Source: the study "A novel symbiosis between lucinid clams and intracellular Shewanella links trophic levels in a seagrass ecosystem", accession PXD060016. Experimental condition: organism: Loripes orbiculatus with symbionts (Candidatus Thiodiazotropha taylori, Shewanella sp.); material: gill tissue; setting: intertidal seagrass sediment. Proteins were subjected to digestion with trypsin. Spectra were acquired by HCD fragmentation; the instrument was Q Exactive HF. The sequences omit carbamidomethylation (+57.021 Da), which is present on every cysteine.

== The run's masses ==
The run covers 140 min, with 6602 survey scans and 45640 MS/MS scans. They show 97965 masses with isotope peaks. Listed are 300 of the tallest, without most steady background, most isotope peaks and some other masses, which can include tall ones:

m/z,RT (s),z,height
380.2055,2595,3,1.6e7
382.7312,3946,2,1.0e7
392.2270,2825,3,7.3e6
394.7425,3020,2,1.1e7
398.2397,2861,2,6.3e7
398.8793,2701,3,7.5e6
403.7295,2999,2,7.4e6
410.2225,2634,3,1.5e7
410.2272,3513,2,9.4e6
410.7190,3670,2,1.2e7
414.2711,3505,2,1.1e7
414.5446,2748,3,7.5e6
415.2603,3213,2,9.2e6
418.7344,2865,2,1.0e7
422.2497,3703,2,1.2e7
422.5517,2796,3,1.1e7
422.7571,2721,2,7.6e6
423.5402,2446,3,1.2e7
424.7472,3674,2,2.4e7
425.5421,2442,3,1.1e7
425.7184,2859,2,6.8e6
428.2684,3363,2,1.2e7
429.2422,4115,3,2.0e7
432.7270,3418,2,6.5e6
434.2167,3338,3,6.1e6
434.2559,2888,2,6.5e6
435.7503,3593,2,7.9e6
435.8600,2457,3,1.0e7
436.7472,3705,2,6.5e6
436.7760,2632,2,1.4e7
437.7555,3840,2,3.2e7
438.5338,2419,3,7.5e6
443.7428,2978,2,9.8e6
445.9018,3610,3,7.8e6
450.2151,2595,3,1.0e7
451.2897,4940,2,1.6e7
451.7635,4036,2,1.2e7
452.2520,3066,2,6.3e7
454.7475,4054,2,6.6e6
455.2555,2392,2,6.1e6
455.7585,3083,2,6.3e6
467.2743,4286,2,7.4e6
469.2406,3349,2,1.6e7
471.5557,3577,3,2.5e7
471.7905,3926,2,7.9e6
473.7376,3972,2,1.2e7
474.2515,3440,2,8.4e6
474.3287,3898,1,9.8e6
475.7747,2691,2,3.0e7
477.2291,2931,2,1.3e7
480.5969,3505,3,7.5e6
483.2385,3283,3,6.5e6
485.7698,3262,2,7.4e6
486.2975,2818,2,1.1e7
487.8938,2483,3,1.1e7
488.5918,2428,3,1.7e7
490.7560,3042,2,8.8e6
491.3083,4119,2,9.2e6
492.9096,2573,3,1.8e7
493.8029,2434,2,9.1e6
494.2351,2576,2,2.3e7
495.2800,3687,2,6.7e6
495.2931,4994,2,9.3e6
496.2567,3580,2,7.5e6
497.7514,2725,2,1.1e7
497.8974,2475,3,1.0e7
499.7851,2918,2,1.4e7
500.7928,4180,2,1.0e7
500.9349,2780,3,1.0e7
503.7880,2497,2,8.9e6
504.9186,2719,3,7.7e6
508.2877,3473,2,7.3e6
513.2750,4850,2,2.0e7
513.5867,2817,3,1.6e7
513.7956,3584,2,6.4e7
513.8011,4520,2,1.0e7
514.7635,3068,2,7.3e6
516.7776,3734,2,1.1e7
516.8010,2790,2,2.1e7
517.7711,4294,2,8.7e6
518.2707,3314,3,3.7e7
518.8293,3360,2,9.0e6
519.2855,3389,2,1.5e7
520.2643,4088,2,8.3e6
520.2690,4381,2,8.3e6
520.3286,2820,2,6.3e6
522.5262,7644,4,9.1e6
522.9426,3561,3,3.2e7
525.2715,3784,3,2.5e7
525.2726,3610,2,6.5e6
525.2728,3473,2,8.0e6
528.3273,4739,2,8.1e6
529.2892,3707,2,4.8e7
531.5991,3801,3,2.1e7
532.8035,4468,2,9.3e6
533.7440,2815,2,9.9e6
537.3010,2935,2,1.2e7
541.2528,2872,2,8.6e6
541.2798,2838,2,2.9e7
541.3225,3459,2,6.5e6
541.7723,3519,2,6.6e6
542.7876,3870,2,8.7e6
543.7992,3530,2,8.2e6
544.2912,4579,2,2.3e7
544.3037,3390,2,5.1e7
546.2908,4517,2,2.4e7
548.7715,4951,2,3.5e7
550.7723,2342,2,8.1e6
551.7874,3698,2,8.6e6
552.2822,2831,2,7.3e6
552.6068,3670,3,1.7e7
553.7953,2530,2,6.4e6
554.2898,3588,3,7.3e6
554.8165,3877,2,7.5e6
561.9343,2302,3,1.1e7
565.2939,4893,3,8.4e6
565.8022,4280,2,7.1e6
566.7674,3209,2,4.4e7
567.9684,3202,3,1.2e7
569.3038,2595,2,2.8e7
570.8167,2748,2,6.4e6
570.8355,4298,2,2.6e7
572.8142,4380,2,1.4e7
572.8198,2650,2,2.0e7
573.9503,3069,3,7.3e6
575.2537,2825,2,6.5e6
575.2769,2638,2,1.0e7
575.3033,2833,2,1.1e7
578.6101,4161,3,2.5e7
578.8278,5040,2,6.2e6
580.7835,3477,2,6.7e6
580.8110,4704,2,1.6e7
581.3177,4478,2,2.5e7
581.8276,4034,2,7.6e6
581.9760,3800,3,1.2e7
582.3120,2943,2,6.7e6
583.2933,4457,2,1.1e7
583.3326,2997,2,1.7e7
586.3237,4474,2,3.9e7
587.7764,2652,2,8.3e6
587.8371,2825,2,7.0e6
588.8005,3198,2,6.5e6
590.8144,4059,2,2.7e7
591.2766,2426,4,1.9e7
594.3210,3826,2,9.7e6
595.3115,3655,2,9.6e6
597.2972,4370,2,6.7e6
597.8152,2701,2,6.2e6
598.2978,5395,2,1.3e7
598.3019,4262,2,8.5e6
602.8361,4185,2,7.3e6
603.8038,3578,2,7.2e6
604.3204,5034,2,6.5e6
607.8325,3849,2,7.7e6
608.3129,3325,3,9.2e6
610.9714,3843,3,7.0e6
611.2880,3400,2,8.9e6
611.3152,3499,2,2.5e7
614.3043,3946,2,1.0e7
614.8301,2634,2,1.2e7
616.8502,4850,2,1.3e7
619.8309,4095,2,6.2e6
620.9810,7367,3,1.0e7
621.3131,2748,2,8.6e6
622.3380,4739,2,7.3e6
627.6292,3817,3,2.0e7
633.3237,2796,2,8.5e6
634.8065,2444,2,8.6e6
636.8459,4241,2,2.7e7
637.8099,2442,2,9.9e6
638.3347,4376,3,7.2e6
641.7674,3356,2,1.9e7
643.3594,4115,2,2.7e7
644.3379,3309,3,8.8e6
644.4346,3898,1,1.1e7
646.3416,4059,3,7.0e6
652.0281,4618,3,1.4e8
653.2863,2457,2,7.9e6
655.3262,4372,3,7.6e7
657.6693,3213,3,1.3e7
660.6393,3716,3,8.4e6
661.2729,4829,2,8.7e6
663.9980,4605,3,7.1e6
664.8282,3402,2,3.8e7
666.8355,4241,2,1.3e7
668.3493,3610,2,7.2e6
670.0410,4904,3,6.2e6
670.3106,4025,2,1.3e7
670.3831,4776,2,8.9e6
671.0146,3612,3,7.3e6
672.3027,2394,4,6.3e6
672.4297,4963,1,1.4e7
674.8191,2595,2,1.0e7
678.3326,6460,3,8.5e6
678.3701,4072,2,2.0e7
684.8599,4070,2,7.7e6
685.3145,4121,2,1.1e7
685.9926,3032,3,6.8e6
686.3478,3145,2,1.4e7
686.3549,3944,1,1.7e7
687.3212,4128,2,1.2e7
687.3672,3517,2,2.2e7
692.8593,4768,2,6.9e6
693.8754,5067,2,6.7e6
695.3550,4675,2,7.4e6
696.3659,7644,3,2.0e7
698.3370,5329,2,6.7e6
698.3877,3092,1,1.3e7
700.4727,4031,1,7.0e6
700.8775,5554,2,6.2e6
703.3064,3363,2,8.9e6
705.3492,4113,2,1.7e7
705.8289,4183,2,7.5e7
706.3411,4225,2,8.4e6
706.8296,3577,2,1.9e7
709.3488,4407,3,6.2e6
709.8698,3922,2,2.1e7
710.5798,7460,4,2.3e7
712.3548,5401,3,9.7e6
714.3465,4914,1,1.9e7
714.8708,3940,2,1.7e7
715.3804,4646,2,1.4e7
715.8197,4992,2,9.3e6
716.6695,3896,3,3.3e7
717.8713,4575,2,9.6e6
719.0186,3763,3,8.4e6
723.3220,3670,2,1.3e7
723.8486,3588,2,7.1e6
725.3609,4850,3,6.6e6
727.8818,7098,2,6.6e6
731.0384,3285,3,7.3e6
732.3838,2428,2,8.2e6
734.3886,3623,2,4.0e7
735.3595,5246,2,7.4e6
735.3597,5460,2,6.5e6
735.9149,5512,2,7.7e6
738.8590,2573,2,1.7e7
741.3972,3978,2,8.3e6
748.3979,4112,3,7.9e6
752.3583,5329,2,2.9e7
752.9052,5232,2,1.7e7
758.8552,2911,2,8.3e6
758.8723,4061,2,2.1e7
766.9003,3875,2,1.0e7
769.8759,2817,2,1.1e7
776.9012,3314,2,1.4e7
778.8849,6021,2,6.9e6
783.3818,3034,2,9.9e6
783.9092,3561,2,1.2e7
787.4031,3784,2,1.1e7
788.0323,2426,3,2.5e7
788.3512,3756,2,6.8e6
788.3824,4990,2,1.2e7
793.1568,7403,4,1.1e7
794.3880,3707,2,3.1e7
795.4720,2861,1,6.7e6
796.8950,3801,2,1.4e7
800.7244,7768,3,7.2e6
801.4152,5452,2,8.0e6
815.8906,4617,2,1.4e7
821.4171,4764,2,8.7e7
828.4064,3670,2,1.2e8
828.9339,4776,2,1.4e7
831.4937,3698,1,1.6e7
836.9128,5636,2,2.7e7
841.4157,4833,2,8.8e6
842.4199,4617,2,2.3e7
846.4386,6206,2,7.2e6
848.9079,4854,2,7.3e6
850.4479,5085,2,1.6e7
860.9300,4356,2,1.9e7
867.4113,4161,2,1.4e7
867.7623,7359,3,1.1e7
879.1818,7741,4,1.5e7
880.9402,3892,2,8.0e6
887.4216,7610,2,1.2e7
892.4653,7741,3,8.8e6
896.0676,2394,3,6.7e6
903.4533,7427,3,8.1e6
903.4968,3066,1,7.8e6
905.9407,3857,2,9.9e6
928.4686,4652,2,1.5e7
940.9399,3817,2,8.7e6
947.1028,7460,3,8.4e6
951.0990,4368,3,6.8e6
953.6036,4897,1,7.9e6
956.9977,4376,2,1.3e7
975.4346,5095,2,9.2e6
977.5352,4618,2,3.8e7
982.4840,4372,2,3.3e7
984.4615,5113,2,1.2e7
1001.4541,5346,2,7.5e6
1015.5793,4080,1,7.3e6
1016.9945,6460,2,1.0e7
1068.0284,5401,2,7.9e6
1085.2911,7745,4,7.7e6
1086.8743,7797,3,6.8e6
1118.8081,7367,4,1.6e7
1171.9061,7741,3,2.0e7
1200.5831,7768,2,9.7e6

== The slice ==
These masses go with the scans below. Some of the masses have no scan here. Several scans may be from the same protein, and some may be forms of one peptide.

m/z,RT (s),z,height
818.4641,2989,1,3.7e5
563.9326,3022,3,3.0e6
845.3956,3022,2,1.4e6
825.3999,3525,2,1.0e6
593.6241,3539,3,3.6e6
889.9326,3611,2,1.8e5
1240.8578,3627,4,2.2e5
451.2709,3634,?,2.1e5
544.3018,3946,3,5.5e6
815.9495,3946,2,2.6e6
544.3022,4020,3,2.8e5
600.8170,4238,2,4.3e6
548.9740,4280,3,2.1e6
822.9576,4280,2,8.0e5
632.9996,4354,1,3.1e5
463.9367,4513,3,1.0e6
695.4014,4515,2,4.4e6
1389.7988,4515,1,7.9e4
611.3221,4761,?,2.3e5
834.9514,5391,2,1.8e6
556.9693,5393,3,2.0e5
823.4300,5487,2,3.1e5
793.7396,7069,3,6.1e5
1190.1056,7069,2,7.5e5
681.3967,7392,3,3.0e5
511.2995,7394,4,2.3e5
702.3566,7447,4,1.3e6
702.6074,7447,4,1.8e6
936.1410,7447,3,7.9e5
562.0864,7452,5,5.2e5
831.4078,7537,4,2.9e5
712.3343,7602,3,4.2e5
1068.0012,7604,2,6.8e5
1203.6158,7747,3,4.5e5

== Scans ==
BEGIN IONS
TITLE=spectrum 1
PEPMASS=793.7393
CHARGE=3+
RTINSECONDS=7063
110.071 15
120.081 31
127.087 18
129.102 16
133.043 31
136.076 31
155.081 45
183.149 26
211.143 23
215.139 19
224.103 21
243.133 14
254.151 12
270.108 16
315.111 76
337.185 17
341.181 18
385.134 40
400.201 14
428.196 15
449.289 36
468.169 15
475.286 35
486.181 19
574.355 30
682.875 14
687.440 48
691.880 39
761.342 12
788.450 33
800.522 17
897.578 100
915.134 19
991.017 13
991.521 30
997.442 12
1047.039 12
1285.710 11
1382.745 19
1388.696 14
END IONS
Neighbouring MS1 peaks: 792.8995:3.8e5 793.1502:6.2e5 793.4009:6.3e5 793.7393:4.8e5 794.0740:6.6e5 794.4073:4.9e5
Identified fragments: F immonium at 120.081, PG-CO internal at 127.087, y1-H2O at 129.102, Y immonium at 136.076, PG internal at 155.081, PI-CO internal at 183.149, PI internal at 211.143, a2 at 215.139, b2 at 243.133, PGD internal at 270.108, PGDD internal at 385.134, y9^2 at 449.289, y5 at 475.286, PGDDT internal at 486.181, y6 at 574.355, y14-H2O^2 at 682.875, y7 at 687.440, y14^2 at 691.880, y8 at 800.522, y9 at 897.578, b8 at 997.442, y13 at 1285.710, y14 at 1382.745
Rank 1: ELLDSYEFPGDDTPIIVGSALK [90%]

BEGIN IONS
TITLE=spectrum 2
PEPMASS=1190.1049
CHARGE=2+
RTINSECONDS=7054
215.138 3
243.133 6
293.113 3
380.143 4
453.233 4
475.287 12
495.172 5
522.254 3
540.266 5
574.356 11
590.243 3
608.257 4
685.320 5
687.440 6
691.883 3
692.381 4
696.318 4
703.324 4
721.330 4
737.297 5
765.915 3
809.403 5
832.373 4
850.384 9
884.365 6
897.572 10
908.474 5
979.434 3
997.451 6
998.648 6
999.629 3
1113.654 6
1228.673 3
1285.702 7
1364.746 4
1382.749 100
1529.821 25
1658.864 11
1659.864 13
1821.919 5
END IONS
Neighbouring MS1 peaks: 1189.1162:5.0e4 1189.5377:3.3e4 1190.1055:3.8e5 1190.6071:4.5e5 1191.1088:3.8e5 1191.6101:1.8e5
The same neutral mass as scan 1, at another charge and at about the same time. Recurring here: scan 1's b8, y5, y6, y7, y9, y13, y14 and y14^2.
Identified fragments: a2 at 215.138, b2 at 243.133, YE internal at 293.113, SYE internal at 380.143, b4-H2O at 453.233, y5 at 475.287, DSYE internal at 495.172, b5-H2O at 540.266, y6 at 574.356, y7 at 687.440, y14^2 at 691.883, y14^2 iso1 at 692.381, b6-H2O at 703.324, b6 at 721.330, b7-H2O at 832.373, b7 at 850.384, y9 at 897.572, b8-H2O at 979.434, b8 at 997.451, y11 at 1113.654, y12 at 1228.673, y13 at 1285.702, y14-H2O at 1364.746, y14 at 1382.749, y15 at 1529.821, y16 at 1658.864, y16 iso1 at 1659.864, y17 at 1821.919
Rank 1: ELLDSYEFPGDDTPIIVGSALK [99%]

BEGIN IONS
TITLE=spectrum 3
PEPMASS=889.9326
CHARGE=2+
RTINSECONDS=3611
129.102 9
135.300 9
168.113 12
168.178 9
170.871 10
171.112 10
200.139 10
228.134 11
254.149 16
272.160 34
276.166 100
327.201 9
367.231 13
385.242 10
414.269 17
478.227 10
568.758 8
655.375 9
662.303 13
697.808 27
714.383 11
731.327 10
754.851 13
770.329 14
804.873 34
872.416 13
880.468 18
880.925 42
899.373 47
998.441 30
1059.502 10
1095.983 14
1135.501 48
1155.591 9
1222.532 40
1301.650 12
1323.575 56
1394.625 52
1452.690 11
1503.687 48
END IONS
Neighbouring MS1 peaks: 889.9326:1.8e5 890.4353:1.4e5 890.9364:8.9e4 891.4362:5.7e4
Identified fragments: b2 at 171.112, b3-H2O at 254.149, b3 at 272.160, y2 at 276.166, b4-H2O at 367.231, b4 at 385.242, y4 at 478.227, y11^2 at 662.303, y12^2 at 697.808, y6 at 770.329, y14^2 at 804.873, precursor-H2O^2 at 880.925, y7 at 899.373, y8 at 998.441, y9 at 1135.501, y10 at 1222.532, b12 at 1301.650, y11 at 1323.575, y12 at 1394.625, b14 at 1503.687
Rank 1: GITIATSHVEYESDTR [98%]

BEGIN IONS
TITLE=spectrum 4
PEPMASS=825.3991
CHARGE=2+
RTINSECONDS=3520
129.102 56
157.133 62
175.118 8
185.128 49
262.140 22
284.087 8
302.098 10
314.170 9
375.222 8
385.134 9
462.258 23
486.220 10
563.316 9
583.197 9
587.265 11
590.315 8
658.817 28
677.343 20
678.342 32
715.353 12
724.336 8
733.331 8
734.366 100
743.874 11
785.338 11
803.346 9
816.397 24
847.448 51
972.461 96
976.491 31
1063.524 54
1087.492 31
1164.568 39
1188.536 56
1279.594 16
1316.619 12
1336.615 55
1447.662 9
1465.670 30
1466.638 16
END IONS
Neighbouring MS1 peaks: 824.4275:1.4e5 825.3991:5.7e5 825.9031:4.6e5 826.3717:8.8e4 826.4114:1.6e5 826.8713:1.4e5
Identified fragments: y1-H2O at 129.102, a2 at 157.133, b2 at 185.128, y2 at 262.140, EGD-H2O internal at 284.087, EGD internal at 302.098, b3 at 314.170, y3 at 375.222, y4 at 462.258, b5 at 486.220, b6 at 587.265, y5 at 590.315, y6 at 677.343, y14-H2O^2 at 724.336, y14^2 at 733.331, y7 at 734.366, b8-H2O at 785.338, b8 at 803.346, precursor-H2O^2 at 816.397, y8 at 847.448, y9 at 976.491, y10 at 1063.524, y11 at 1164.568, b12 at 1188.536, y12 at 1279.594, y13 at 1336.615, y14-H2O at 1447.662, y14 at 1465.670
Rank 1: ALEGDTSEIGSQSIDK [99%]

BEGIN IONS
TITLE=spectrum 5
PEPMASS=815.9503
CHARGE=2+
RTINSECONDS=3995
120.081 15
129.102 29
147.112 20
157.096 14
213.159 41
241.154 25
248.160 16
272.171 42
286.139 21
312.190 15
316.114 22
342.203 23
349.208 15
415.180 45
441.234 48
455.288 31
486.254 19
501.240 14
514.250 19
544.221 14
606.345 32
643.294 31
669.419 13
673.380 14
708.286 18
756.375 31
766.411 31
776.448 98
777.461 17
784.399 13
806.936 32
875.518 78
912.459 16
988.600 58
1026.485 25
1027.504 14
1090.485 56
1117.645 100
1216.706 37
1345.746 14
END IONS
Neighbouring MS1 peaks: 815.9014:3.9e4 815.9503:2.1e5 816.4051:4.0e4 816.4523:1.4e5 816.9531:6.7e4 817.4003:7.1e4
Identified fragments: a2 at 129.102, y1 at 147.112, b2 at 157.096, IV internal at 213.159, y2 at 248.160, b3 at 286.139, GEE internal at 316.114, VEI internal at 342.203, y3 at 349.208, b4 at 415.180, a5 at 486.254, b5 at 514.250, y5 at 606.345, b6 at 643.294, y12^2 at 673.380, b7 at 756.375, y14^2 at 766.411, y7 at 776.448, precursor-H2O^2 at 806.936, y8 at 875.518, b9 at 912.459, y9 at 988.600, y10 at 1117.645, y11 at 1216.706, y12 at 1345.746
Rank 1: VGEEVEIVGIKETTK [99%]

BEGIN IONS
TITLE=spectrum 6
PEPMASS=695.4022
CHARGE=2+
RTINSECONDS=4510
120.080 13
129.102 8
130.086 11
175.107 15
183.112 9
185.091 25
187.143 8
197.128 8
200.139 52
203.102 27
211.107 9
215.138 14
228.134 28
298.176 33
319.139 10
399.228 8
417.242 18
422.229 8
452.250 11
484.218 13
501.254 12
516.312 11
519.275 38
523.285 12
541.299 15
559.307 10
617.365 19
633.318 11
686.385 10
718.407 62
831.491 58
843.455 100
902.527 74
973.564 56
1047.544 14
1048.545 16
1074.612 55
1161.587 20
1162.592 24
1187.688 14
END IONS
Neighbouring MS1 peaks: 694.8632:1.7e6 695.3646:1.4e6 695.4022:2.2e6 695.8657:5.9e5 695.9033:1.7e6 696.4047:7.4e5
Identified fragments: y1-H2O at 129.102, y1-NH3 at 130.086, a2 at 175.107, b2-H2O at 185.091, TL-CO internal at 187.143, TL-H2O internal at 197.128, y2-H2O at 200.139, b2 at 203.102, TL internal at 215.138, VQ internal at 228.134, b3-H2O at 298.176, y5 at 516.312, b6-H2O at 541.299, b6 at 559.307, y6 at 617.365, y7 at 718.407, y8 at 831.491, y9 at 902.527, y11 at 1074.612, y12 at 1187.688
Rank 1: TTLTAAITTVQAAK [99%]

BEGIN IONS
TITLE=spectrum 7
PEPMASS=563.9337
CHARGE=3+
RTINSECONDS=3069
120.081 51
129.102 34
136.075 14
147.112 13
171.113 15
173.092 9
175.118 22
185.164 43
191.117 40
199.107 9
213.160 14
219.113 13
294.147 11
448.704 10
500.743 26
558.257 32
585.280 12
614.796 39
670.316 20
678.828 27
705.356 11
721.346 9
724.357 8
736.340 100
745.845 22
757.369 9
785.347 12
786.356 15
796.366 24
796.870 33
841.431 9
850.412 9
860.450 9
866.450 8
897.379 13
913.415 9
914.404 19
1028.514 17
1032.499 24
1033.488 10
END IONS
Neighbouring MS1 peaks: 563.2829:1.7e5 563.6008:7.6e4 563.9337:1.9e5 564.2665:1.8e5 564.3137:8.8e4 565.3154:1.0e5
Identified fragments: F immonium at 120.081, y1 at 175.118, a2 at 191.117, b2 at 219.113, y8^2 at 500.743, y9^2 at 558.257, y10^2 at 614.796, y11-NH3^2 at 670.316, y11^2 at 678.828, y12^2 at 736.340
Rank 1: AFDQIDNAPEERER [90%]

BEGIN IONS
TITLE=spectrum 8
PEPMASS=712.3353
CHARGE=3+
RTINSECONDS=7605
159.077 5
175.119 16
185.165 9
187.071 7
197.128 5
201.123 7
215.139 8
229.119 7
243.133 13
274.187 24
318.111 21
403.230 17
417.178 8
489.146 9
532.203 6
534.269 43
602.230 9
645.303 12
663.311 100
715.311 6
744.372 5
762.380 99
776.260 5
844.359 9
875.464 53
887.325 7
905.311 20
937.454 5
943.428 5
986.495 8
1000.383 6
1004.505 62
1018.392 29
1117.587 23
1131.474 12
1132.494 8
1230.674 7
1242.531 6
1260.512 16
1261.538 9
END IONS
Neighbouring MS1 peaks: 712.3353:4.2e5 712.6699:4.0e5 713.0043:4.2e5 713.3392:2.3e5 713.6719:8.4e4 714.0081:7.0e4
Identified fragments: a2 at 159.077, y1 at 175.119, b2 at 187.071, VE-CO internal at 201.123, EL-CO internal at 215.139, VE internal at 229.119, EL internal at 243.133, y2 at 274.187, b3 at 318.111, y3 at 403.230, b4 at 417.178, DDEE internal at 489.146, b5 at 532.203, y4 at 534.269, y5-H2O at 645.303, y5 at 663.311, y6-H2O at 744.372, y6 at 762.380, y7 at 875.464, b8 at 905.311, y8-H2O at 986.495, b9-H2O at 1000.383, y8 at 1004.505, b9 at 1018.392, y9 at 1117.587, b10 at 1131.474, y10 at 1230.674
Rank 1: ADMVDDEELLELVEMEVR [99%]

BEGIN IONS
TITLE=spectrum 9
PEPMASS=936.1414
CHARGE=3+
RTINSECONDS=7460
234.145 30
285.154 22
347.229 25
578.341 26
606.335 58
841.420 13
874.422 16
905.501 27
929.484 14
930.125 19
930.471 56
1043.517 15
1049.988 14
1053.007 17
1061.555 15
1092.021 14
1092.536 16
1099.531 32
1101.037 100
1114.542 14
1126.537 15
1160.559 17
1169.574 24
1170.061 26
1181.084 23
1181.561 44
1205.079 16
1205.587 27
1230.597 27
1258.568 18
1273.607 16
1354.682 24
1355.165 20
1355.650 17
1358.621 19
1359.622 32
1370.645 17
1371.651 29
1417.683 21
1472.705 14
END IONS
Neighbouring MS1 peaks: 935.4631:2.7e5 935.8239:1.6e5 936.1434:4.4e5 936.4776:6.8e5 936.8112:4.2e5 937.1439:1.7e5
Identified fragments: y2 at 234.145, b3 at 285.154, y3 at 347.229, a6 at 578.341, b6 at 606.335, y22^3 at 841.420, precursor-H2O^3 at 930.125, precursor-NH3^3 at 930.471, y18-H2O^2 at 1043.517, b19^2 at 1049.988, b11 at 1061.555, y19-H2O^2 at 1092.021, y19-NH3^2 at 1092.536, b20^2 at 1099.531, y19^2 at 1101.037, y9 at 1126.537, y20-H2O^2 at 1160.559, y20^2 at 1169.574, y21^2 at 1205.079, y21^2 iso1 at 1205.587, b22^2 at 1230.597, y10 at 1273.607
Rank 1: GQVLAHPGSITPHTHFECEVYVLSK [90%]

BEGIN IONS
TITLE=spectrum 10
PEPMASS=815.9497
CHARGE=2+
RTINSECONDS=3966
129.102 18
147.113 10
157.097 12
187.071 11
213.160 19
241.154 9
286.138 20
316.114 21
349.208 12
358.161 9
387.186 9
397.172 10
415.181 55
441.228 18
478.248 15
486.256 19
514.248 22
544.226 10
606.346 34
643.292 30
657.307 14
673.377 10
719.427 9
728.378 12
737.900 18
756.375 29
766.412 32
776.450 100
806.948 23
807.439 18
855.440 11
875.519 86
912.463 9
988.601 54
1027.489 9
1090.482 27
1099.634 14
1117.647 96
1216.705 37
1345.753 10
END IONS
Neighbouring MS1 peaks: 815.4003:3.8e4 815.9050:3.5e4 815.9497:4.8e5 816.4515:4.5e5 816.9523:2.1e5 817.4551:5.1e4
Same precursor as scan 5 and at about the same time. Recurring here: that scan's y7, y8, y9, y10, y11, y12, y12^2 and y14^2.
Identified fragments: a2 at 129.102, y1 at 147.113, b2 at 157.097, GE internal at 187.071, IV internal at 213.160, b3 at 286.138, GEE internal at 316.114, y3 at 349.208, EEV internal at 358.161, a4 at 387.186, b4-H2O at 397.172, b4 at 415.181, y4 at 478.248, a5 at 486.256, b5 at 514.248, y5 at 606.346, b6 at 643.292, y12^2 at 673.377, y6 at 719.427, a7 at 728.378, y13^2 at 737.900, b7 at 756.375, y14^2 at 766.412, y7 at 776.450, precursor-H2O^2 at 806.948, precursor-NH3^2 at 807.439, b8 at 855.440, y8 at 875.519, b9 at 912.463, y9 at 988.601, y10-H2O at 1099.634, y10 at 1117.647, y11 at 1216.705, y12 at 1345.753
Rank 1: VGEEVEIVGIKETTK [99%]

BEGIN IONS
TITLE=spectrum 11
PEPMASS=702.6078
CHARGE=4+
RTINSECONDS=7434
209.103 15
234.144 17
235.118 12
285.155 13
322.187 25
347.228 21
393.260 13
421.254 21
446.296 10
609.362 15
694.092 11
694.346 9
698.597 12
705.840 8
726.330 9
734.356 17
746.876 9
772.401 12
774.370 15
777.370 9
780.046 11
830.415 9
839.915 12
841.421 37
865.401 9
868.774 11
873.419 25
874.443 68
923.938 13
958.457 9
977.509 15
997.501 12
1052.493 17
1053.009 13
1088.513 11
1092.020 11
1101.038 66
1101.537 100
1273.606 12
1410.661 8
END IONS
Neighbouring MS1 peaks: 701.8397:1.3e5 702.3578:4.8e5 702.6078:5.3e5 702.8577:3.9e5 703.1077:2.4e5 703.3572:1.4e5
Identified fragments: AH internal at 209.103, y2 at 234.144, HP internal at 235.118, b3 at 285.155, LAH internal at 322.187, y3 at 347.228, VLAH internal at 421.254, y4 at 446.296, y5 at 609.362, y11^2 at 705.840, y19^3 at 734.356, y20^3 at 780.046, b9-NH3 at 830.415, y22^3 at 841.421, y14^2 at 873.419, y23^3 at 874.443, y15^2 at 923.938, y8 at 997.501, y19-H2O^2 at 1092.020, y19^2 at 1101.038, y19^2 iso1 at 1101.537, y10 at 1273.606, y11 at 1410.661
Rank 1: GQVLAHPGSITPHTHFECEVYVLSK at M+1 [98%]

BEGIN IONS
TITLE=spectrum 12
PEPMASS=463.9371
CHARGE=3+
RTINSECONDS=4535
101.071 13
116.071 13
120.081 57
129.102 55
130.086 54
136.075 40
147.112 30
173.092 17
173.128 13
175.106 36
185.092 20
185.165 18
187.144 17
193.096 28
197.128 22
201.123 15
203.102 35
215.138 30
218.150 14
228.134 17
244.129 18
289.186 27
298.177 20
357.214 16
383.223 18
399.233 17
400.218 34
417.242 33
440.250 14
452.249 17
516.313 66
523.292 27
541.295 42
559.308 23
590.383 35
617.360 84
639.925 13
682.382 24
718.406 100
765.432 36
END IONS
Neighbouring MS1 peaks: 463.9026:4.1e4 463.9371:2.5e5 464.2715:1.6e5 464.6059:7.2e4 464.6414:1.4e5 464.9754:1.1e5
The same neutral mass as scan 6, at another charge and at about the same time. The peaks in common include that scan's b2, b6, y5, y6 and y7.
Identified fragments: Q immonium at 101.071, y1-H2O at 129.102, y1-NH3 at 130.086, y1 at 147.112, TA internal at 173.092, a2 at 175.106, b2-H2O at 185.092, TL-CO internal at 187.144, TL-H2O internal at 197.128, y2-NH3 at 201.123, b2 at 203.102, TL internal at 215.138, y2 at 218.150, VQ internal at 228.134, TAA internal at 244.129, y3 at 289.186, b3-H2O at 298.177, LTAA internal at 357.214, y4-H2O at 399.233, y4-NH3 at 400.218, y5 at 516.313, b6-H2O at 541.295, b6 at 559.308, y6 at 617.360, y7 at 718.406
Rank 1: TTLTAAITTVQAAK [99%]

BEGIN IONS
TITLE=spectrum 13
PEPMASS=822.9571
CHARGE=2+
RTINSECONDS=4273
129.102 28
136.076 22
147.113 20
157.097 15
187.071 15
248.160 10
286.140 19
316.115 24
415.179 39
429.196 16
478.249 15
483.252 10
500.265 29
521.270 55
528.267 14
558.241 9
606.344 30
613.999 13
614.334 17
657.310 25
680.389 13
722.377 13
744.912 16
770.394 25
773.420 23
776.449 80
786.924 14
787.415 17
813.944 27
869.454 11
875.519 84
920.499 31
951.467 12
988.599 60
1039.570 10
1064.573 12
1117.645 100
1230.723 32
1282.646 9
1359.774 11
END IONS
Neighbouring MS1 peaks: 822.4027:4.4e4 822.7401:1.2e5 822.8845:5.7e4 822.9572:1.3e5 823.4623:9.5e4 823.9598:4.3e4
Identified fragments: a2 at 129.102, y1 at 147.113, b2 at 157.097, GE internal at 187.071, y2 at 248.160, b3 at 286.140, GEE internal at 316.115, b4 at 415.179, GEEI internal at 429.196, y4 at 478.249, b5 at 528.267, y5 at 606.344, b6 at 657.310, y12^2 at 680.389, y13^2 at 744.912, b7 at 770.394, y14^2 at 773.420, y7 at 776.449, precursor-H2O^2 at 813.944, b8 at 869.454, y8 at 875.519, y9 at 988.599, b10 at 1039.570, y10 at 1117.645, y11 at 1230.723, y12 at 1359.774
Rank 1: VGEEIEIVGIKETTK [99%]

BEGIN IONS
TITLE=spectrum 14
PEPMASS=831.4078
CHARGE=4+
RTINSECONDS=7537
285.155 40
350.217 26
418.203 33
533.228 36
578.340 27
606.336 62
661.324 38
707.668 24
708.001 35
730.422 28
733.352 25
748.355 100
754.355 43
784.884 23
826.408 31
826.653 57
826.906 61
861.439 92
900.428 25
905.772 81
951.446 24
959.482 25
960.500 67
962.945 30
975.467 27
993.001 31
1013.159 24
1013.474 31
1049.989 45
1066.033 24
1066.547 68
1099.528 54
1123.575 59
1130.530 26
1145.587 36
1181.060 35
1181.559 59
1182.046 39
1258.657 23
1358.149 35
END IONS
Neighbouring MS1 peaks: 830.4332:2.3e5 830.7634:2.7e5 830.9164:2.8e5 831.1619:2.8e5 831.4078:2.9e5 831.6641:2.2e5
Identified fragments: b3 at 285.155, y4 at 418.203, y5 at 533.228, a6 at 578.340, b6 at 606.336, y6 at 661.324, b20^3 at 733.352, y7 at 748.355, precursor-H2O^4 at 826.408, precursor-NH3^4 at 826.653, precursor-NH3^4 iso1 at 826.906, y8 at 861.439, y24^3 at 905.772, y25^3 at 951.446, y9 at 960.500, y16^2 at 962.945, y17^2 at 1013.474, b19^2 at 1049.989, b20^2 at 1099.528, y10 at 1123.575, y19^2 at 1130.530, b21^2 at 1181.060, b21^2 iso1 at 1181.559, y24^2 at 1358.149
Rank 1: GQVLAHPGSITPHTHFECEVYVLSKDEGGR at M+2 [90%]

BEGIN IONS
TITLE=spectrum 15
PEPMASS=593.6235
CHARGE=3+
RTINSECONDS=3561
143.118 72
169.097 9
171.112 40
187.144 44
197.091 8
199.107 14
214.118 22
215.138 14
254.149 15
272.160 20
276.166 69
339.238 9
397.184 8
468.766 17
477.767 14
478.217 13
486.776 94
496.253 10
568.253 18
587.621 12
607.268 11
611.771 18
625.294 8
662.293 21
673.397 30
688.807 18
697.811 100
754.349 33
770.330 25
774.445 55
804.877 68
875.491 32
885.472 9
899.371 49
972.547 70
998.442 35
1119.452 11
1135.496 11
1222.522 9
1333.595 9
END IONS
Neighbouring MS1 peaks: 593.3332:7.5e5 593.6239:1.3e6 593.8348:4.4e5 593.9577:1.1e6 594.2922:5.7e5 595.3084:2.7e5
Same neutral mass as scan 3, at another charge. Shared peaks include that scan's y6, y7, y8, y9, y10, y11^2, y12^2 and y14^2.
Identified fragments: a2 at 143.118, b2 at 171.112, IT-CO internal at 187.144, IT internal at 215.138, b3-H2O at 254.149, b3 at 272.160, y2 at 276.166, ATSH internal at 397.184, y9^2 at 568.253, precursor-H2O^3 at 587.621, y5 at 607.268, y10^2 at 611.771, y11^2 at 662.293, y12-H2O^2 at 688.807, y12^2 at 697.811, y13^2 at 754.349, y6 at 770.330, y14^2 at 804.877, y7 at 899.371, y8 at 998.442, y9 at 1135.496, y10 at 1222.522
Rank 1: GITIATSHVEYESDTR [55%]; GITIATSHVEYESESR [45%]

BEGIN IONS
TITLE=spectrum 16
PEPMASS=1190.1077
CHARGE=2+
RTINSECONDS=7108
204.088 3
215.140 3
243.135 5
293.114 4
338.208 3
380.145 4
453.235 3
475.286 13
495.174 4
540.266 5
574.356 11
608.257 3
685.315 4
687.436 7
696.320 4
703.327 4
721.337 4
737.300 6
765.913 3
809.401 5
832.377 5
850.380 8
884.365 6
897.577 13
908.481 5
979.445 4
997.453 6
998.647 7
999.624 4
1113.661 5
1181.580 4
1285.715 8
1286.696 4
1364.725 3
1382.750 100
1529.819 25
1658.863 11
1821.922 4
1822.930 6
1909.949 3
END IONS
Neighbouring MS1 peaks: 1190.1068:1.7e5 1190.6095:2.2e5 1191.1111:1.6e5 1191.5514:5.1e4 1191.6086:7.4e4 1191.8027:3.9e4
The same neutral mass as scan 1, in a different charge state. The peaks in common include scan 1's b2, b8, y5, y6, y7, y9, y13 and y14.
Identified fragments: a2 at 215.140, b2 at 243.135, YE internal at 293.114, b3-H2O at 338.208, SYE internal at 380.145, b4-H2O at 453.235, y5 at 475.286, DSYE internal at 495.174, b5-H2O at 540.266, y6 at 574.356, y7 at 687.436, b6-H2O at 703.327, b6 at 721.337, b7-H2O at 832.377, b7 at 850.380, y9 at 897.577, b8-H2O at 979.445, b8 at 997.453, y11 at 1113.661, precursor-NH3^2 at 1181.580, y13 at 1285.715, y14-H2O at 1364.725, y14 at 1382.750, y15 at 1529.819, y16 at 1658.863, y17 at 1821.922, y17 iso1 at 1822.930
Rank 1: ELLDSYEFPGDDTPIIVGSALK [99%]

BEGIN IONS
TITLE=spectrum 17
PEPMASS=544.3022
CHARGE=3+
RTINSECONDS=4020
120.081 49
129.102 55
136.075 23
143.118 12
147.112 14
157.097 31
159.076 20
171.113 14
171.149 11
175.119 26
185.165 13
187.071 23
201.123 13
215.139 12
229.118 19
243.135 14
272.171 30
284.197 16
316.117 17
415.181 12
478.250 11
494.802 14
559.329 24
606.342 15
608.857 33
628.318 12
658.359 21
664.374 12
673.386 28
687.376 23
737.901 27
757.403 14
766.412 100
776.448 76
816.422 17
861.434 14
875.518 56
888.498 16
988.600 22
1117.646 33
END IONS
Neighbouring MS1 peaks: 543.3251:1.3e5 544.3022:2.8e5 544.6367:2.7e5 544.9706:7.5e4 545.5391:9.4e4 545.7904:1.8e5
The same neutral mass as scan 10, at another charge. The peaks in common include scan 10's y5, y7, y8, y9, y10, y12^2, y13^2 and y14^2.
Identified fragments: a2 at 129.102, GI-CO internal at 143.118, y1 at 147.112, b2 at 157.097, GE-CO internal at 159.076, GI internal at 171.113, GE internal at 187.071, EV-CO internal at 201.123, EI-CO internal at 215.139, EV internal at 229.118, EI internal at 243.135, b4 at 415.181, y4 at 478.250, y9^2 at 494.802, y10^2 at 559.329, y5 at 606.342, y11^2 at 608.857, y12-H2O^2 at 664.374, y12^2 at 673.386, y13^2 at 737.901, y14-H2O^2 at 757.403, y14^2 at 766.412, y7 at 776.448, y8 at 875.518, y9 at 988.600, y10 at 1117.646
Rank 1: VGEEVEIVGIKETTK [99%]

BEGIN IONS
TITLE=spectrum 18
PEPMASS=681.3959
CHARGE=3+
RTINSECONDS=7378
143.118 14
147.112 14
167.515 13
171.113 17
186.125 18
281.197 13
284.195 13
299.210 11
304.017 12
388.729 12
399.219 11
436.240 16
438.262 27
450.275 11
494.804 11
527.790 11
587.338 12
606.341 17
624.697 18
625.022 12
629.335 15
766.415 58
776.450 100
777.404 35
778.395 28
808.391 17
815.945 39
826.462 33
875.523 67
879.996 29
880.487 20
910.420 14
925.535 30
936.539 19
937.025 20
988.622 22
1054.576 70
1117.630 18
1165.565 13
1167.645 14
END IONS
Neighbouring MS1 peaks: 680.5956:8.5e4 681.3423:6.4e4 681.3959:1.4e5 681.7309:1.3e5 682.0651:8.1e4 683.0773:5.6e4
Against scan 13, the neutral mass is about 397.27 Da heavier. The peaks in common include that scan's y1, y5, y7, y8 and y10. Shifted by that mass: scan 13's b5 to 925.535 (b9 here), b6 to 1054.576 (b10 here), b7 to 1167.645 (b11 here).
Identified fragments: GI-CO internal at 143.118, y1 at 147.112, GI internal at 171.113, y7^2 at 388.729, EIVG internal at 399.219, y8^2 at 438.262, y9^2 at 494.804, b10^2 at 527.790, y5 at 606.341, y7 at 776.450, y8 at 875.523, b9 at 925.535, b10 at 1054.576, y10 at 1117.630, b11 at 1167.645
Rank 1: GVIKVGEEIEIVGIKETTK [90%]

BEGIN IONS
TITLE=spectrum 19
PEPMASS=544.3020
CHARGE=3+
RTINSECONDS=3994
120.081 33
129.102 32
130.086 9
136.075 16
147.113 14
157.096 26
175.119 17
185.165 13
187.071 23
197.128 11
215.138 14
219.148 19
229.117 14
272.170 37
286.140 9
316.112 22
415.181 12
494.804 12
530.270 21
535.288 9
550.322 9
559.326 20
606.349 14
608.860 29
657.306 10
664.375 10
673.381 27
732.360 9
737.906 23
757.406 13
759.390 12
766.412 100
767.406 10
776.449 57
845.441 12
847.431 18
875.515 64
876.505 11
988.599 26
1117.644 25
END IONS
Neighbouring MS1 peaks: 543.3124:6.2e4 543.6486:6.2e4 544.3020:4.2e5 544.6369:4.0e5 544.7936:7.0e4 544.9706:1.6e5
The same precursor as scan 17 and at about the same time. The peaks in common include that scan's y9, y9^2, y10, y10^2, y11^2, y12^2, y13^2 and y14^2.
Identified fragments: a2 at 129.102, y1-NH3 at 130.086, y1 at 147.113, b2 at 157.096, GE internal at 187.071, EV internal at 229.117, b3 at 286.140, GEE internal at 316.112, b4 at 415.181, y9^2 at 494.804, y10-H2O^2 at 550.322, y10^2 at 559.326, y5 at 606.349, y11^2 at 608.860, y12-H2O^2 at 664.375, y12^2 at 673.381, y13^2 at 737.906, y14-H2O^2 at 757.406, y14^2 at 766.412, y7 at 776.449, y8 at 875.515, y9 at 988.599, y10 at 1117.644
Rank 1: VGEEVEIVGIKETTK [99%]

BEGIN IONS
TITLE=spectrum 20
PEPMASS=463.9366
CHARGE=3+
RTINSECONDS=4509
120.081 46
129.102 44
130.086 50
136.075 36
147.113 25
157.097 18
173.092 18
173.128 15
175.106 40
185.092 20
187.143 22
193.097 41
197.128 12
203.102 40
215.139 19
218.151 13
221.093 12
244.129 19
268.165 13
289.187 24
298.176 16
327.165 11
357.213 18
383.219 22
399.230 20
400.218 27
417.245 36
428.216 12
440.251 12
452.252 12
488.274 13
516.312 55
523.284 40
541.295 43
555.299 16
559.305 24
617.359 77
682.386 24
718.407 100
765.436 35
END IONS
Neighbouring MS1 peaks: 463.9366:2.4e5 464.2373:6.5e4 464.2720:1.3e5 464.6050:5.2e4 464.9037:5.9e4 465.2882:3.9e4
Same precursor as scan 12 and at about the same time. Shared peaks include that scan's b2, b6, y1, y2, y3, y5, y6 and y7.
Identified fragments: y1-H2O at 129.102, y1-NH3 at 130.086, y1 at 147.113, TA internal at 173.092, a2 at 175.106, b2-H2O at 185.092, TL-CO internal at 187.143, TL-H2O internal at 197.128, b2 at 203.102, TL internal at 215.139, y2 at 218.151, TAA internal at 244.129, y3 at 289.187, b3-H2O at 298.176, LTAA internal at 357.213, y4-NH3 at 400.218, y4 at 417.245, b5 at 488.274, y5 at 516.312, b6-H2O at 541.295, b6 at 559.305, y6 at 617.359, y7 at 718.407
Rank 1: TTLTAAITTVQAAK [99%]

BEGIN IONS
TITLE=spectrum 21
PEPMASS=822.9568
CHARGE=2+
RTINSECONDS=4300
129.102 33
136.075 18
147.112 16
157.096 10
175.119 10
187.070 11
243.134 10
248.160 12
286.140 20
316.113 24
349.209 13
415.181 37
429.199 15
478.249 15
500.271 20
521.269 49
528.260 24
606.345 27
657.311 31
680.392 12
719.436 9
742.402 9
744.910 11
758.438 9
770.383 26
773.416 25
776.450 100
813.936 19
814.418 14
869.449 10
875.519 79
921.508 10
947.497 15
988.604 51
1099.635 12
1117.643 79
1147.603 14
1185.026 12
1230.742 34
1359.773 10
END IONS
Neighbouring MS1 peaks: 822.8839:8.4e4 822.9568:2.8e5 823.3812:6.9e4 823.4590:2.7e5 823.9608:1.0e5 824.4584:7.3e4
Same precursor as scan 13 and at about the same time. Shared peaks include that scan's y8, y9, y10, y11, y12, y12^2, y13^2 and y14^2.
Identified fragments: a2 at 129.102, y1 at 147.112, b2 at 157.096, GE internal at 187.070, EI internal at 243.134, y2 at 248.160, b3 at 286.140, GEE internal at 316.113, y3 at 349.209, b4 at 415.181, GEEI internal at 429.199, y4 at 478.249, a5 at 500.271, b5 at 528.260, y5 at 606.345, b6 at 657.311, y12^2 at 680.392, y6 at 719.436, a7 at 742.402, y13^2 at 744.910, y7-H2O at 758.438, b7 at 770.383, y14^2 at 773.416, y7 at 776.450, b8 at 869.449, y8 at 875.519, y9 at 988.604, y10-H2O at 1099.635, y10 at 1117.643, y11 at 1230.742, y12 at 1359.773
Rank 1: VGEEIEIVGIKETTK [99%]

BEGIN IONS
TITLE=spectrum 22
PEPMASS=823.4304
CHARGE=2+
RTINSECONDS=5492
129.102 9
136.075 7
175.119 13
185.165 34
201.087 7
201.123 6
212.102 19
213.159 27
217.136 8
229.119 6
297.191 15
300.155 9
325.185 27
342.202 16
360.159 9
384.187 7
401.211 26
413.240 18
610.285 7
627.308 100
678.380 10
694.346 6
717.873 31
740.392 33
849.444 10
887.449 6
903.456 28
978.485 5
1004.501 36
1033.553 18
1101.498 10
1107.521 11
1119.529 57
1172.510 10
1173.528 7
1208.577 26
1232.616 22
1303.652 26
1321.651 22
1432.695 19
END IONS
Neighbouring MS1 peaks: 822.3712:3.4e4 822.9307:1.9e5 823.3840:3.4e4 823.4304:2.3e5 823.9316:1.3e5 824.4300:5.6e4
Identified fragments: Y immonium at 136.075, y1 at 175.119, a2 at 185.165, EA internal at 201.087, VE-CO internal at 201.123, b2 at 213.159, VE internal at 229.119, VEA internal at 300.155, b3 at 342.202, y3-NH3 at 384.187, y3 at 401.211, b4 at 413.240, y5-NH3 at 610.285, y5 at 627.308, y6 at 740.392, b8-H2O at 887.449, y7 at 903.456, y8 at 1004.501, y9 at 1119.529, y10 at 1232.616, y11 at 1303.652, y12 at 1432.695
Rank 1: LVEALDTYIPEPER at M+1 [99%]

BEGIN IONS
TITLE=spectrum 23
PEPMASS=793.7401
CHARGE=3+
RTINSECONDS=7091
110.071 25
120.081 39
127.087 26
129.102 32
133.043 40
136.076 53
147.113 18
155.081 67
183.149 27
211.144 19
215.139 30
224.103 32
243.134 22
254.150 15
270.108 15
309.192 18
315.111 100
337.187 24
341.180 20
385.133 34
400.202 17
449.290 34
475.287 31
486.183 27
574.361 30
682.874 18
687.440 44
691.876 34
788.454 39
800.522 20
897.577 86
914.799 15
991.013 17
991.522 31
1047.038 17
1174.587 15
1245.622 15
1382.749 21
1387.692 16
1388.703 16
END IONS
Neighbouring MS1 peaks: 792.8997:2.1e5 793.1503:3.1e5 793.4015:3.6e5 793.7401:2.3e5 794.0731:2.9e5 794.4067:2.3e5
Same neutral mass as scan 16, at another charge and at about the same time. Recurring here: scan 16's b2, y5, y6, y7, y9 and y14.
Identified fragments: F immonium at 120.081, PG-CO internal at 127.087, y1-H2O at 129.102, Y immonium at 136.076, y1 at 147.113, PG internal at 155.081, PI-CO internal at 183.149, PI internal at 211.144, a2 at 215.139, b2 at 243.134, PGD internal at 270.108, PGDD internal at 385.133, y9^2 at 449.290, y5 at 475.287, PGDDT internal at 486.183, y6 at 574.361, y14-H2O^2 at 682.874, y7 at 687.440, y14^2 at 691.876, y8 at 800.522, y9 at 897.577, y14 at 1382.749
Rank 1: ELLDSYEFPGDDTPIIVGSALK [90%]

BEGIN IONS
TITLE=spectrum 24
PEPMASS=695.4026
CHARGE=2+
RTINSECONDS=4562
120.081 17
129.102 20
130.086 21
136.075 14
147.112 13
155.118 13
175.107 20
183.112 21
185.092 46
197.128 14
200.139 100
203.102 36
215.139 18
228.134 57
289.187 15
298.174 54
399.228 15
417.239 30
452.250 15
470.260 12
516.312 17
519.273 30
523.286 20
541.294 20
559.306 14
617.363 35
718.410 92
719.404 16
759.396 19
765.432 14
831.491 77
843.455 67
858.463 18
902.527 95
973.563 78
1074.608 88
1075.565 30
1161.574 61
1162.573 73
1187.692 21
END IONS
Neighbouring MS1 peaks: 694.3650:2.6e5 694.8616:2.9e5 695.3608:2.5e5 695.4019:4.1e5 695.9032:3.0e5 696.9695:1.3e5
Same precursor as scan 6. The peaks in common include that scan's b6, y5, y6, y7, y8, y9, y11 and y12.
Identified fragments: y1-H2O at 129.102, y1-NH3 at 130.086, y1 at 147.112, a2 at 175.107, b2-H2O at 185.092, TL-H2O internal at 197.128, y2-H2O at 200.139, b2 at 203.102, TL internal at 215.139, VQ internal at 228.134, y3 at 289.187, b3-H2O at 298.174, b4-H2O at 399.228, b4 at 417.239, b5-H2O at 470.260, y5 at 516.312, b6-H2O at 541.294, b6 at 559.306, y6 at 617.363, y7 at 718.410, y8 at 831.491, y9 at 902.527, b10 at 973.563, y11 at 1074.608, y12 at 1187.692
Rank 1: TTLTAAITTVQAAK [99%]

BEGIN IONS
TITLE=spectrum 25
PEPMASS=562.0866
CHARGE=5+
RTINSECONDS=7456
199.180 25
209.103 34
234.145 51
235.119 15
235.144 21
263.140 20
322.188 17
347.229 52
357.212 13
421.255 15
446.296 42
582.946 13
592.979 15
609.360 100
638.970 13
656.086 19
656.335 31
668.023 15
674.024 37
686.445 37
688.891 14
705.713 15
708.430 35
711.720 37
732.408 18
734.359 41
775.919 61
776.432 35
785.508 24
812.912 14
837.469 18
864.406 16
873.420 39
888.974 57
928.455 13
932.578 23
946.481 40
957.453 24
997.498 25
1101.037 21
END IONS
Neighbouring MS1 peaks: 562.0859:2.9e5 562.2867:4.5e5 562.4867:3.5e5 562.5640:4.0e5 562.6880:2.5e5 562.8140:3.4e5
The same neutral mass as scan 9, in a different charge state and at about the same time. The peaks in common include that scan's y2, y3 and y19^2.
Identified fragments: y2 at 234.145, LAH internal at 322.188, y3 at 347.229, VLAH internal at 421.255, y4 at 446.296, y5 at 609.360, y6 at 708.430, y19^3 at 734.359, y7 at 837.469, y14-H2O^2 at 864.406, y14^2 at 873.420, y8 at 997.498, y19^2 at 1101.037
Rank 1: GQVLAHPGSITPHTHFECEVYVLSK [90%]

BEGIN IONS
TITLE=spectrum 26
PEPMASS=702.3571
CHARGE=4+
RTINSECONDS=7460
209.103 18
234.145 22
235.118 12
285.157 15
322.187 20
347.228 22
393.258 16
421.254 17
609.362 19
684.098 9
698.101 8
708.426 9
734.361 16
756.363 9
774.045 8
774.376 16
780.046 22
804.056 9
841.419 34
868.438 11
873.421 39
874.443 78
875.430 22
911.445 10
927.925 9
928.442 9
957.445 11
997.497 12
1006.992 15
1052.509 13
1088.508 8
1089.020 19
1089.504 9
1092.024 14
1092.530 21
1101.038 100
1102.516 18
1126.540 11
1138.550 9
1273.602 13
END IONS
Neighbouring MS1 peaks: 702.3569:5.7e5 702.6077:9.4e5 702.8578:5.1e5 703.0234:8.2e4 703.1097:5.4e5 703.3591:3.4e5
The same neutral mass as scan 25, in a different charge state and at about the same time. Shared peaks include scan 25's y2, y3, y5, y6, y8, y14^2, y19^2 and y19^3.
Identified fragments: AH internal at 209.103, y2 at 234.145, HP internal at 235.118, b3 at 285.157, LAH internal at 322.187, y3 at 347.228, VLAH internal at 421.254, y5 at 609.362, precursor-NH3^4 at 698.101, y6 at 708.426, y19^3 at 734.361, y12^2 at 756.363, y20^3 at 780.046, y22^3 at 841.419, y14^2 at 873.421, y23^3 at 874.443, y8 at 997.497, y18^2 at 1052.509, y19-H2O^2 at 1092.024, y19-NH3^2 at 1092.530, y19^2 at 1101.038, y9 at 1126.540, y10 at 1273.602
Rank 1: GQVLAHPGSITPHTHFECEVYVLSK [99%]

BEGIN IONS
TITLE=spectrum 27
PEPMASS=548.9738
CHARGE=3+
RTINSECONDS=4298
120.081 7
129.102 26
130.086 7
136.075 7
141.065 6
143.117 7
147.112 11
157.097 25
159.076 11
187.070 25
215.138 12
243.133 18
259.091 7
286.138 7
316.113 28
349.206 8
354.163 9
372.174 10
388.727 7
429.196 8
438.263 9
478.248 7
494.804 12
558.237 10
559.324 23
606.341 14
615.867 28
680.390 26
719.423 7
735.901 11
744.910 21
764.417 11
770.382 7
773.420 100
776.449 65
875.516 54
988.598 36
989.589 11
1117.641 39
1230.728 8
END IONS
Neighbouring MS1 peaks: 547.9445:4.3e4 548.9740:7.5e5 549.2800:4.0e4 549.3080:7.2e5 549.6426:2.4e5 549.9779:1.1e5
Same neutral mass as scan 13, in a different charge state and at about the same time. Recurring here: that scan's y7, y8, y9, y10, y11, y12^2, y13^2 and y14^2.
Identified fragments: a2 at 129.102, y1-NH3 at 130.086, y1 at 147.112, b2 at 157.097, GE-CO internal at 159.076, GE internal at 187.070, EI-CO internal at 215.138, EI internal at 243.133, EE internal at 259.091, b3 at 286.138, GEE internal at 316.113, y3 at 349.206, EEI-H2O internal at 354.163, EEI internal at 372.174, y7^2 at 388.727, GEEI internal at 429.196, y8^2 at 438.263, y4 at 478.248, y9^2 at 494.804, y10^2 at 559.324, y5 at 606.341, y11^2 at 615.867, y12^2 at 680.390, y6 at 719.423, y13-H2O^2 at 735.901, y13^2 at 744.910, y14-H2O^2 at 764.417, b7 at 770.382, y14^2 at 773.420, y7 at 776.449, y8 at 875.516, y9 at 988.598, y10 at 1117.641, y11 at 1230.728
Rank 1: VGEEIEIVGIKETTK [99%]

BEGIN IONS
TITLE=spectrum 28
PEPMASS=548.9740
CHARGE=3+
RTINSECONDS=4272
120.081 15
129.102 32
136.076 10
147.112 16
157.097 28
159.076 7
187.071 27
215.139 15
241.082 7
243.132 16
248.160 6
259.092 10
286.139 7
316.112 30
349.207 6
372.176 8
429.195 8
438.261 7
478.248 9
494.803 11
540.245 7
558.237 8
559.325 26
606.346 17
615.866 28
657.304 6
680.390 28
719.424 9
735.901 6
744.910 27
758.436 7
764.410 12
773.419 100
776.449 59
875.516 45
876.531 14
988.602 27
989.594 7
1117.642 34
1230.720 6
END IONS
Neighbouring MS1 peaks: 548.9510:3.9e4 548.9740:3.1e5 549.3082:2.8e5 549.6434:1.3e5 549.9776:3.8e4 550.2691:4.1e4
Same neutral mass as scan 13, in a different charge state and at about the same time. Recurring here: scan 13's y7, y8, y9, y10, y11, y12^2, y13^2 and y14^2.
Identified fragments: a2 at 129.102, y1 at 147.112, b2 at 157.097, GE-CO internal at 159.076, GE internal at 187.071, EI-CO internal at 215.139, EE-H2O internal at 241.082, EI internal at 243.132, y2 at 248.160, EE internal at 259.092, b3 at 286.139, GEE internal at 316.112, y3 at 349.207, EEI internal at 372.176, GEEI internal at 429.195, y8^2 at 438.261, y4 at 478.248, y9^2 at 494.803, y10^2 at 559.325, y5 at 606.346, y11^2 at 615.866, b6 at 657.304, y12^2 at 680.390, y6 at 719.424, y13-H2O^2 at 735.901, y13^2 at 744.910, y7-H2O at 758.436, y14-H2O^2 at 764.410, y14^2 at 773.419, y7 at 776.449, y8 at 875.516, y9 at 988.602, y10 at 1117.642, y11 at 1230.720
Rank 1: VGEEIEIVGIKETTK [99%]

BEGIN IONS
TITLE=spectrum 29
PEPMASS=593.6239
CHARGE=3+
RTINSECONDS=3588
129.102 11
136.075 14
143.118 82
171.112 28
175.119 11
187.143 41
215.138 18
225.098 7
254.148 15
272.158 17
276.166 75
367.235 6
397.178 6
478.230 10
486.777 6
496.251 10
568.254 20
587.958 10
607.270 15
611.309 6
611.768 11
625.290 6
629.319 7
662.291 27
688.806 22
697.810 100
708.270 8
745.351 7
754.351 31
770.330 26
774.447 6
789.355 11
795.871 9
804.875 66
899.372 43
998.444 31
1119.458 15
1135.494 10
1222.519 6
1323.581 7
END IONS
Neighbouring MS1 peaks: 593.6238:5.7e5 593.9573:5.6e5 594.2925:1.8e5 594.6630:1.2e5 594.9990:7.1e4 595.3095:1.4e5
Same neutral mass as scan 3, at another charge and at about the same time. Shared peaks include scan 3's y7, y8, y9, y10, y11, y11^2, y12^2 and y14^2.
Identified fragments: Y immonium at 136.075, a2 at 143.118, b2 at 171.112, y1 at 175.119, IT-CO internal at 187.143, IT internal at 215.138, SH internal at 225.098, b3-H2O at 254.148, b3 at 272.158, y2 at 276.166, b4-H2O at 367.235, ATSH internal at 397.178, y4 at 478.230, y9^2 at 568.254, y5 at 607.270, y10^2 at 611.768, y11^2 at 662.291, y12-H2O^2 at 688.806, y12^2 at 697.810, y13-H2O^2 at 745.351, y13^2 at 754.351, y6 at 770.330, y14-H2O^2 at 795.871, y14^2 at 804.875, y7 at 899.372, y8 at 998.444, y9 at 1135.494, y10 at 1222.519, y11 at 1323.581
Rank 1: GITIATSHVEYESDTR [60%]; GITIATSHVEYESESR [40%]

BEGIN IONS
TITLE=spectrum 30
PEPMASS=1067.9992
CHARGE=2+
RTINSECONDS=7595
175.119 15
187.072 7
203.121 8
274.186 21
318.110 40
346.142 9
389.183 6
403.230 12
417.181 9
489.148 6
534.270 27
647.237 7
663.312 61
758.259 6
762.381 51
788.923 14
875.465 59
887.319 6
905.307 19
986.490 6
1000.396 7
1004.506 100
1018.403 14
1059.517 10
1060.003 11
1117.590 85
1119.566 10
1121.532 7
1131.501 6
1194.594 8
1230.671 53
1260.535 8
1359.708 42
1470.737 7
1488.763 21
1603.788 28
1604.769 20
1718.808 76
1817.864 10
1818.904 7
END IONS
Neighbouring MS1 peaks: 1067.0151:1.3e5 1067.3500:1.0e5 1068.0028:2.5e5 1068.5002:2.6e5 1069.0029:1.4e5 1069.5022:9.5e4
Same neutral mass as scan 8, in a different charge state and at about the same time. The peaks in common include scan 8's y3, y4, y5, y6, y7, y8, y9 and y10.
Identified fragments: y1 at 175.119, b2 at 187.072, y2 at 274.186, b3 at 318.110, DMV internal at 346.142, a4 at 389.183, y3 at 403.230, b4 at 417.181, DDEE internal at 489.148, y4 at 534.270, b6 at 647.237, y5 at 663.312, b7-H2O at 758.259, y6 at 762.381, y7 at 875.465, b8-H2O at 887.319, b8 at 905.307, y8-H2O at 986.490, b9-H2O at 1000.396, y8 at 1004.506, b9 at 1018.403, y9 at 1117.590, b10 at 1131.501, y10 at 1230.671, b11 at 1260.535, y11 at 1359.708, y12-H2O at 1470.737, y12 at 1488.763, y13 at 1603.788, y14 at 1718.808, y15 at 1817.864
Rank 1: ADMVDDEELLELVEMEVR [99%]

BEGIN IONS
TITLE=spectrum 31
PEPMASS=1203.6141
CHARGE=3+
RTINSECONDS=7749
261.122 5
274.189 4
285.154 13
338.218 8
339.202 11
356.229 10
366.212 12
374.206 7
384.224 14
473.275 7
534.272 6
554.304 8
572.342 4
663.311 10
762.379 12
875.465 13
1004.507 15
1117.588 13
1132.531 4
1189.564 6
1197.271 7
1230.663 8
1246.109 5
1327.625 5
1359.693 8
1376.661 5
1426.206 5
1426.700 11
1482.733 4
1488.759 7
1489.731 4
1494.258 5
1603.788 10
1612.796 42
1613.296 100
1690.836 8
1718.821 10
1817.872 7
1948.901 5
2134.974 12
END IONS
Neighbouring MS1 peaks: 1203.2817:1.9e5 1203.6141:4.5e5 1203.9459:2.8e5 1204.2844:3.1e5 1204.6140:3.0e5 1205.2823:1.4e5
Identified fragments: PY internal at 261.122, y2 at 274.189, b3 at 285.154, a4 at 356.229, b4-H2O at 366.212, PYI internal at 374.206, b4 at 384.224, VPYI internal at 473.275, y4 at 534.272, PYIVV internal at 572.342, y5 at 663.311, y6 at 762.379, y7 at 875.465, y8 at 1004.507, y9 at 1117.588, b21^2 at 1189.564, precursor-H2O^3 at 1197.271, y10 at 1230.663, b22^2 at 1246.109, y11 at 1359.693, y23^2 at 1376.661, y24^2 at 1426.206, y24^2 iso1 at 1426.700, y25^2 at 1482.733, y12 at 1488.759, y13 at 1603.788, y27^2 at 1612.796, y27^2 iso1 at 1613.296, y29^2 at 1690.836, y14 at 1718.821, y15 at 1817.872, y16 at 1948.901, y18 at 2134.974
Rank 1: QVGVPYIVVYLNKADMVDDEELLELVEMEVR at M+1 [90%]; QVGVPYIVVYLN(deam)KADMVDDEELLELVEMEVR [10%]

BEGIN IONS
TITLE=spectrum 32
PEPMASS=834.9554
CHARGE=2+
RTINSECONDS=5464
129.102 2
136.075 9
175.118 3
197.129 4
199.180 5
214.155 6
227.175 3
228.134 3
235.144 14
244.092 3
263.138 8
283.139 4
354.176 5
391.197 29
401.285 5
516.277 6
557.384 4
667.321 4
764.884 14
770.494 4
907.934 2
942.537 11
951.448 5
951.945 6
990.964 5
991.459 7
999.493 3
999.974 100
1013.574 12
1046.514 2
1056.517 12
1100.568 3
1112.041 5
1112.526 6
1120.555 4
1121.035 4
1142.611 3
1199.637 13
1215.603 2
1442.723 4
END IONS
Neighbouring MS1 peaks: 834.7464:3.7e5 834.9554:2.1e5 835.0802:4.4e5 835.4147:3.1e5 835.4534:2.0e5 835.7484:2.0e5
Identified fragments: y1 at 175.118, a2 at 199.180, b2 at 227.175, AGD internal at 244.092, y3 at 401.285, y5 at 557.384, y7 at 770.494, y9 at 942.537, y10 at 1013.574, b11 at 1112.526, y11 at 1142.611, y12 at 1199.637, y14 at 1442.723
Rank 1: LLDQGEAGDNVGVLLR [90%]

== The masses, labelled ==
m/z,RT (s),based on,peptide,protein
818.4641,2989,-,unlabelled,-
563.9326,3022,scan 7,AFDQIDNAPEERER,tuf
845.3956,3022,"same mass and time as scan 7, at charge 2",AFDQIDNAPEERER,tuf
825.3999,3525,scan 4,ALEGDTSEIGSQSIDK,tuf
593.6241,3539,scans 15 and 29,GITIATSHVEYESDTR (uncertain),"tuf, if the peptide is right"
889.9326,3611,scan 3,GITIATSHVEYESDTR,tuf
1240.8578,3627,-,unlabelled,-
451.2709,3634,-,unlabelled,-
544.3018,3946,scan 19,VGEEVEIVGIKETTK,a variant or close relative of tuf
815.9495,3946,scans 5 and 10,VGEEVEIVGIKETTK,a variant or close relative of tuf
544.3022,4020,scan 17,VGEEVEIVGIKETTK,a variant or close relative of tuf
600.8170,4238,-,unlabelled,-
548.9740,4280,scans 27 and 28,VGEEIEIVGIKETTK,tuf
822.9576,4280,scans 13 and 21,VGEEIEIVGIKETTK,tuf
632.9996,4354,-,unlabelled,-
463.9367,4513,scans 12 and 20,TTLTAAITTVQAAK,tuf
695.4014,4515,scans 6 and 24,TTLTAAITTVQAAK,tuf
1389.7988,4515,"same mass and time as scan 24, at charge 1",TTLTAAITTVQAAK,tuf
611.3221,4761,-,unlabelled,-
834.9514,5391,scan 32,LLDQGEAGDNVGVLLR,tuf
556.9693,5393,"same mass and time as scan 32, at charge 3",LLDQGEAGDNVGVLLR,tuf
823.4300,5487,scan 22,LVEALDTYIPEPER at M+1,tuf
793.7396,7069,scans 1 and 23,ELLDSYEFPGDDTPIIVGSALK,tuf
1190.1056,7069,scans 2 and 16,ELLDSYEFPGDDTPIIVGSALK,tuf
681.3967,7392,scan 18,GVIKVGEEIEIVGIKETTK,tuf
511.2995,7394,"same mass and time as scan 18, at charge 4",GVIKVGEEIEIVGIKETTK,tuf
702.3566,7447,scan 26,GQVLAHPGSITPHTHFECEVYVLSK,a variant or close relative of tuf
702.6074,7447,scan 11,GQVLAHPGSITPHTHFECEVYVLSK at M+1,a variant or close relative of tuf
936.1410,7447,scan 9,GQVLAHPGSITPHTHFECEVYVLSK,a variant or close relative of tuf
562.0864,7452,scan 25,GQVLAHPGSITPHTHFECEVYVLSK,a variant or close relative of tuf
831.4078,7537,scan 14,GQVLAHPGSITPHTHFECEVYVLSKDEGGR at M+2,a variant or close relative of tuf
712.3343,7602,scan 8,ADMVDDEELLELVEMEVR,tuf
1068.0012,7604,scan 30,ADMVDDEELLELVEMEVR,tuf
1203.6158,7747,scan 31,QVGVPYIVVYLNKADMVDDEELLELVEMEVR at M+1,tuf

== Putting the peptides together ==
- Scans 1, 2, 3, 4, 5, 6, 7, 8, 9, 10, 11, 12, 13, 14, 16, 17, 18, 19, 20, 21, 22, 23, 24, 25, 26, 27, 28, 30, 31 and 32: 14 peptides of Elongation factor Tu (tuf, A0A9E4KHZ6, Candidatus Thiodiazotropha) or of its close relatives. Scans 15 and 29 may belong here too.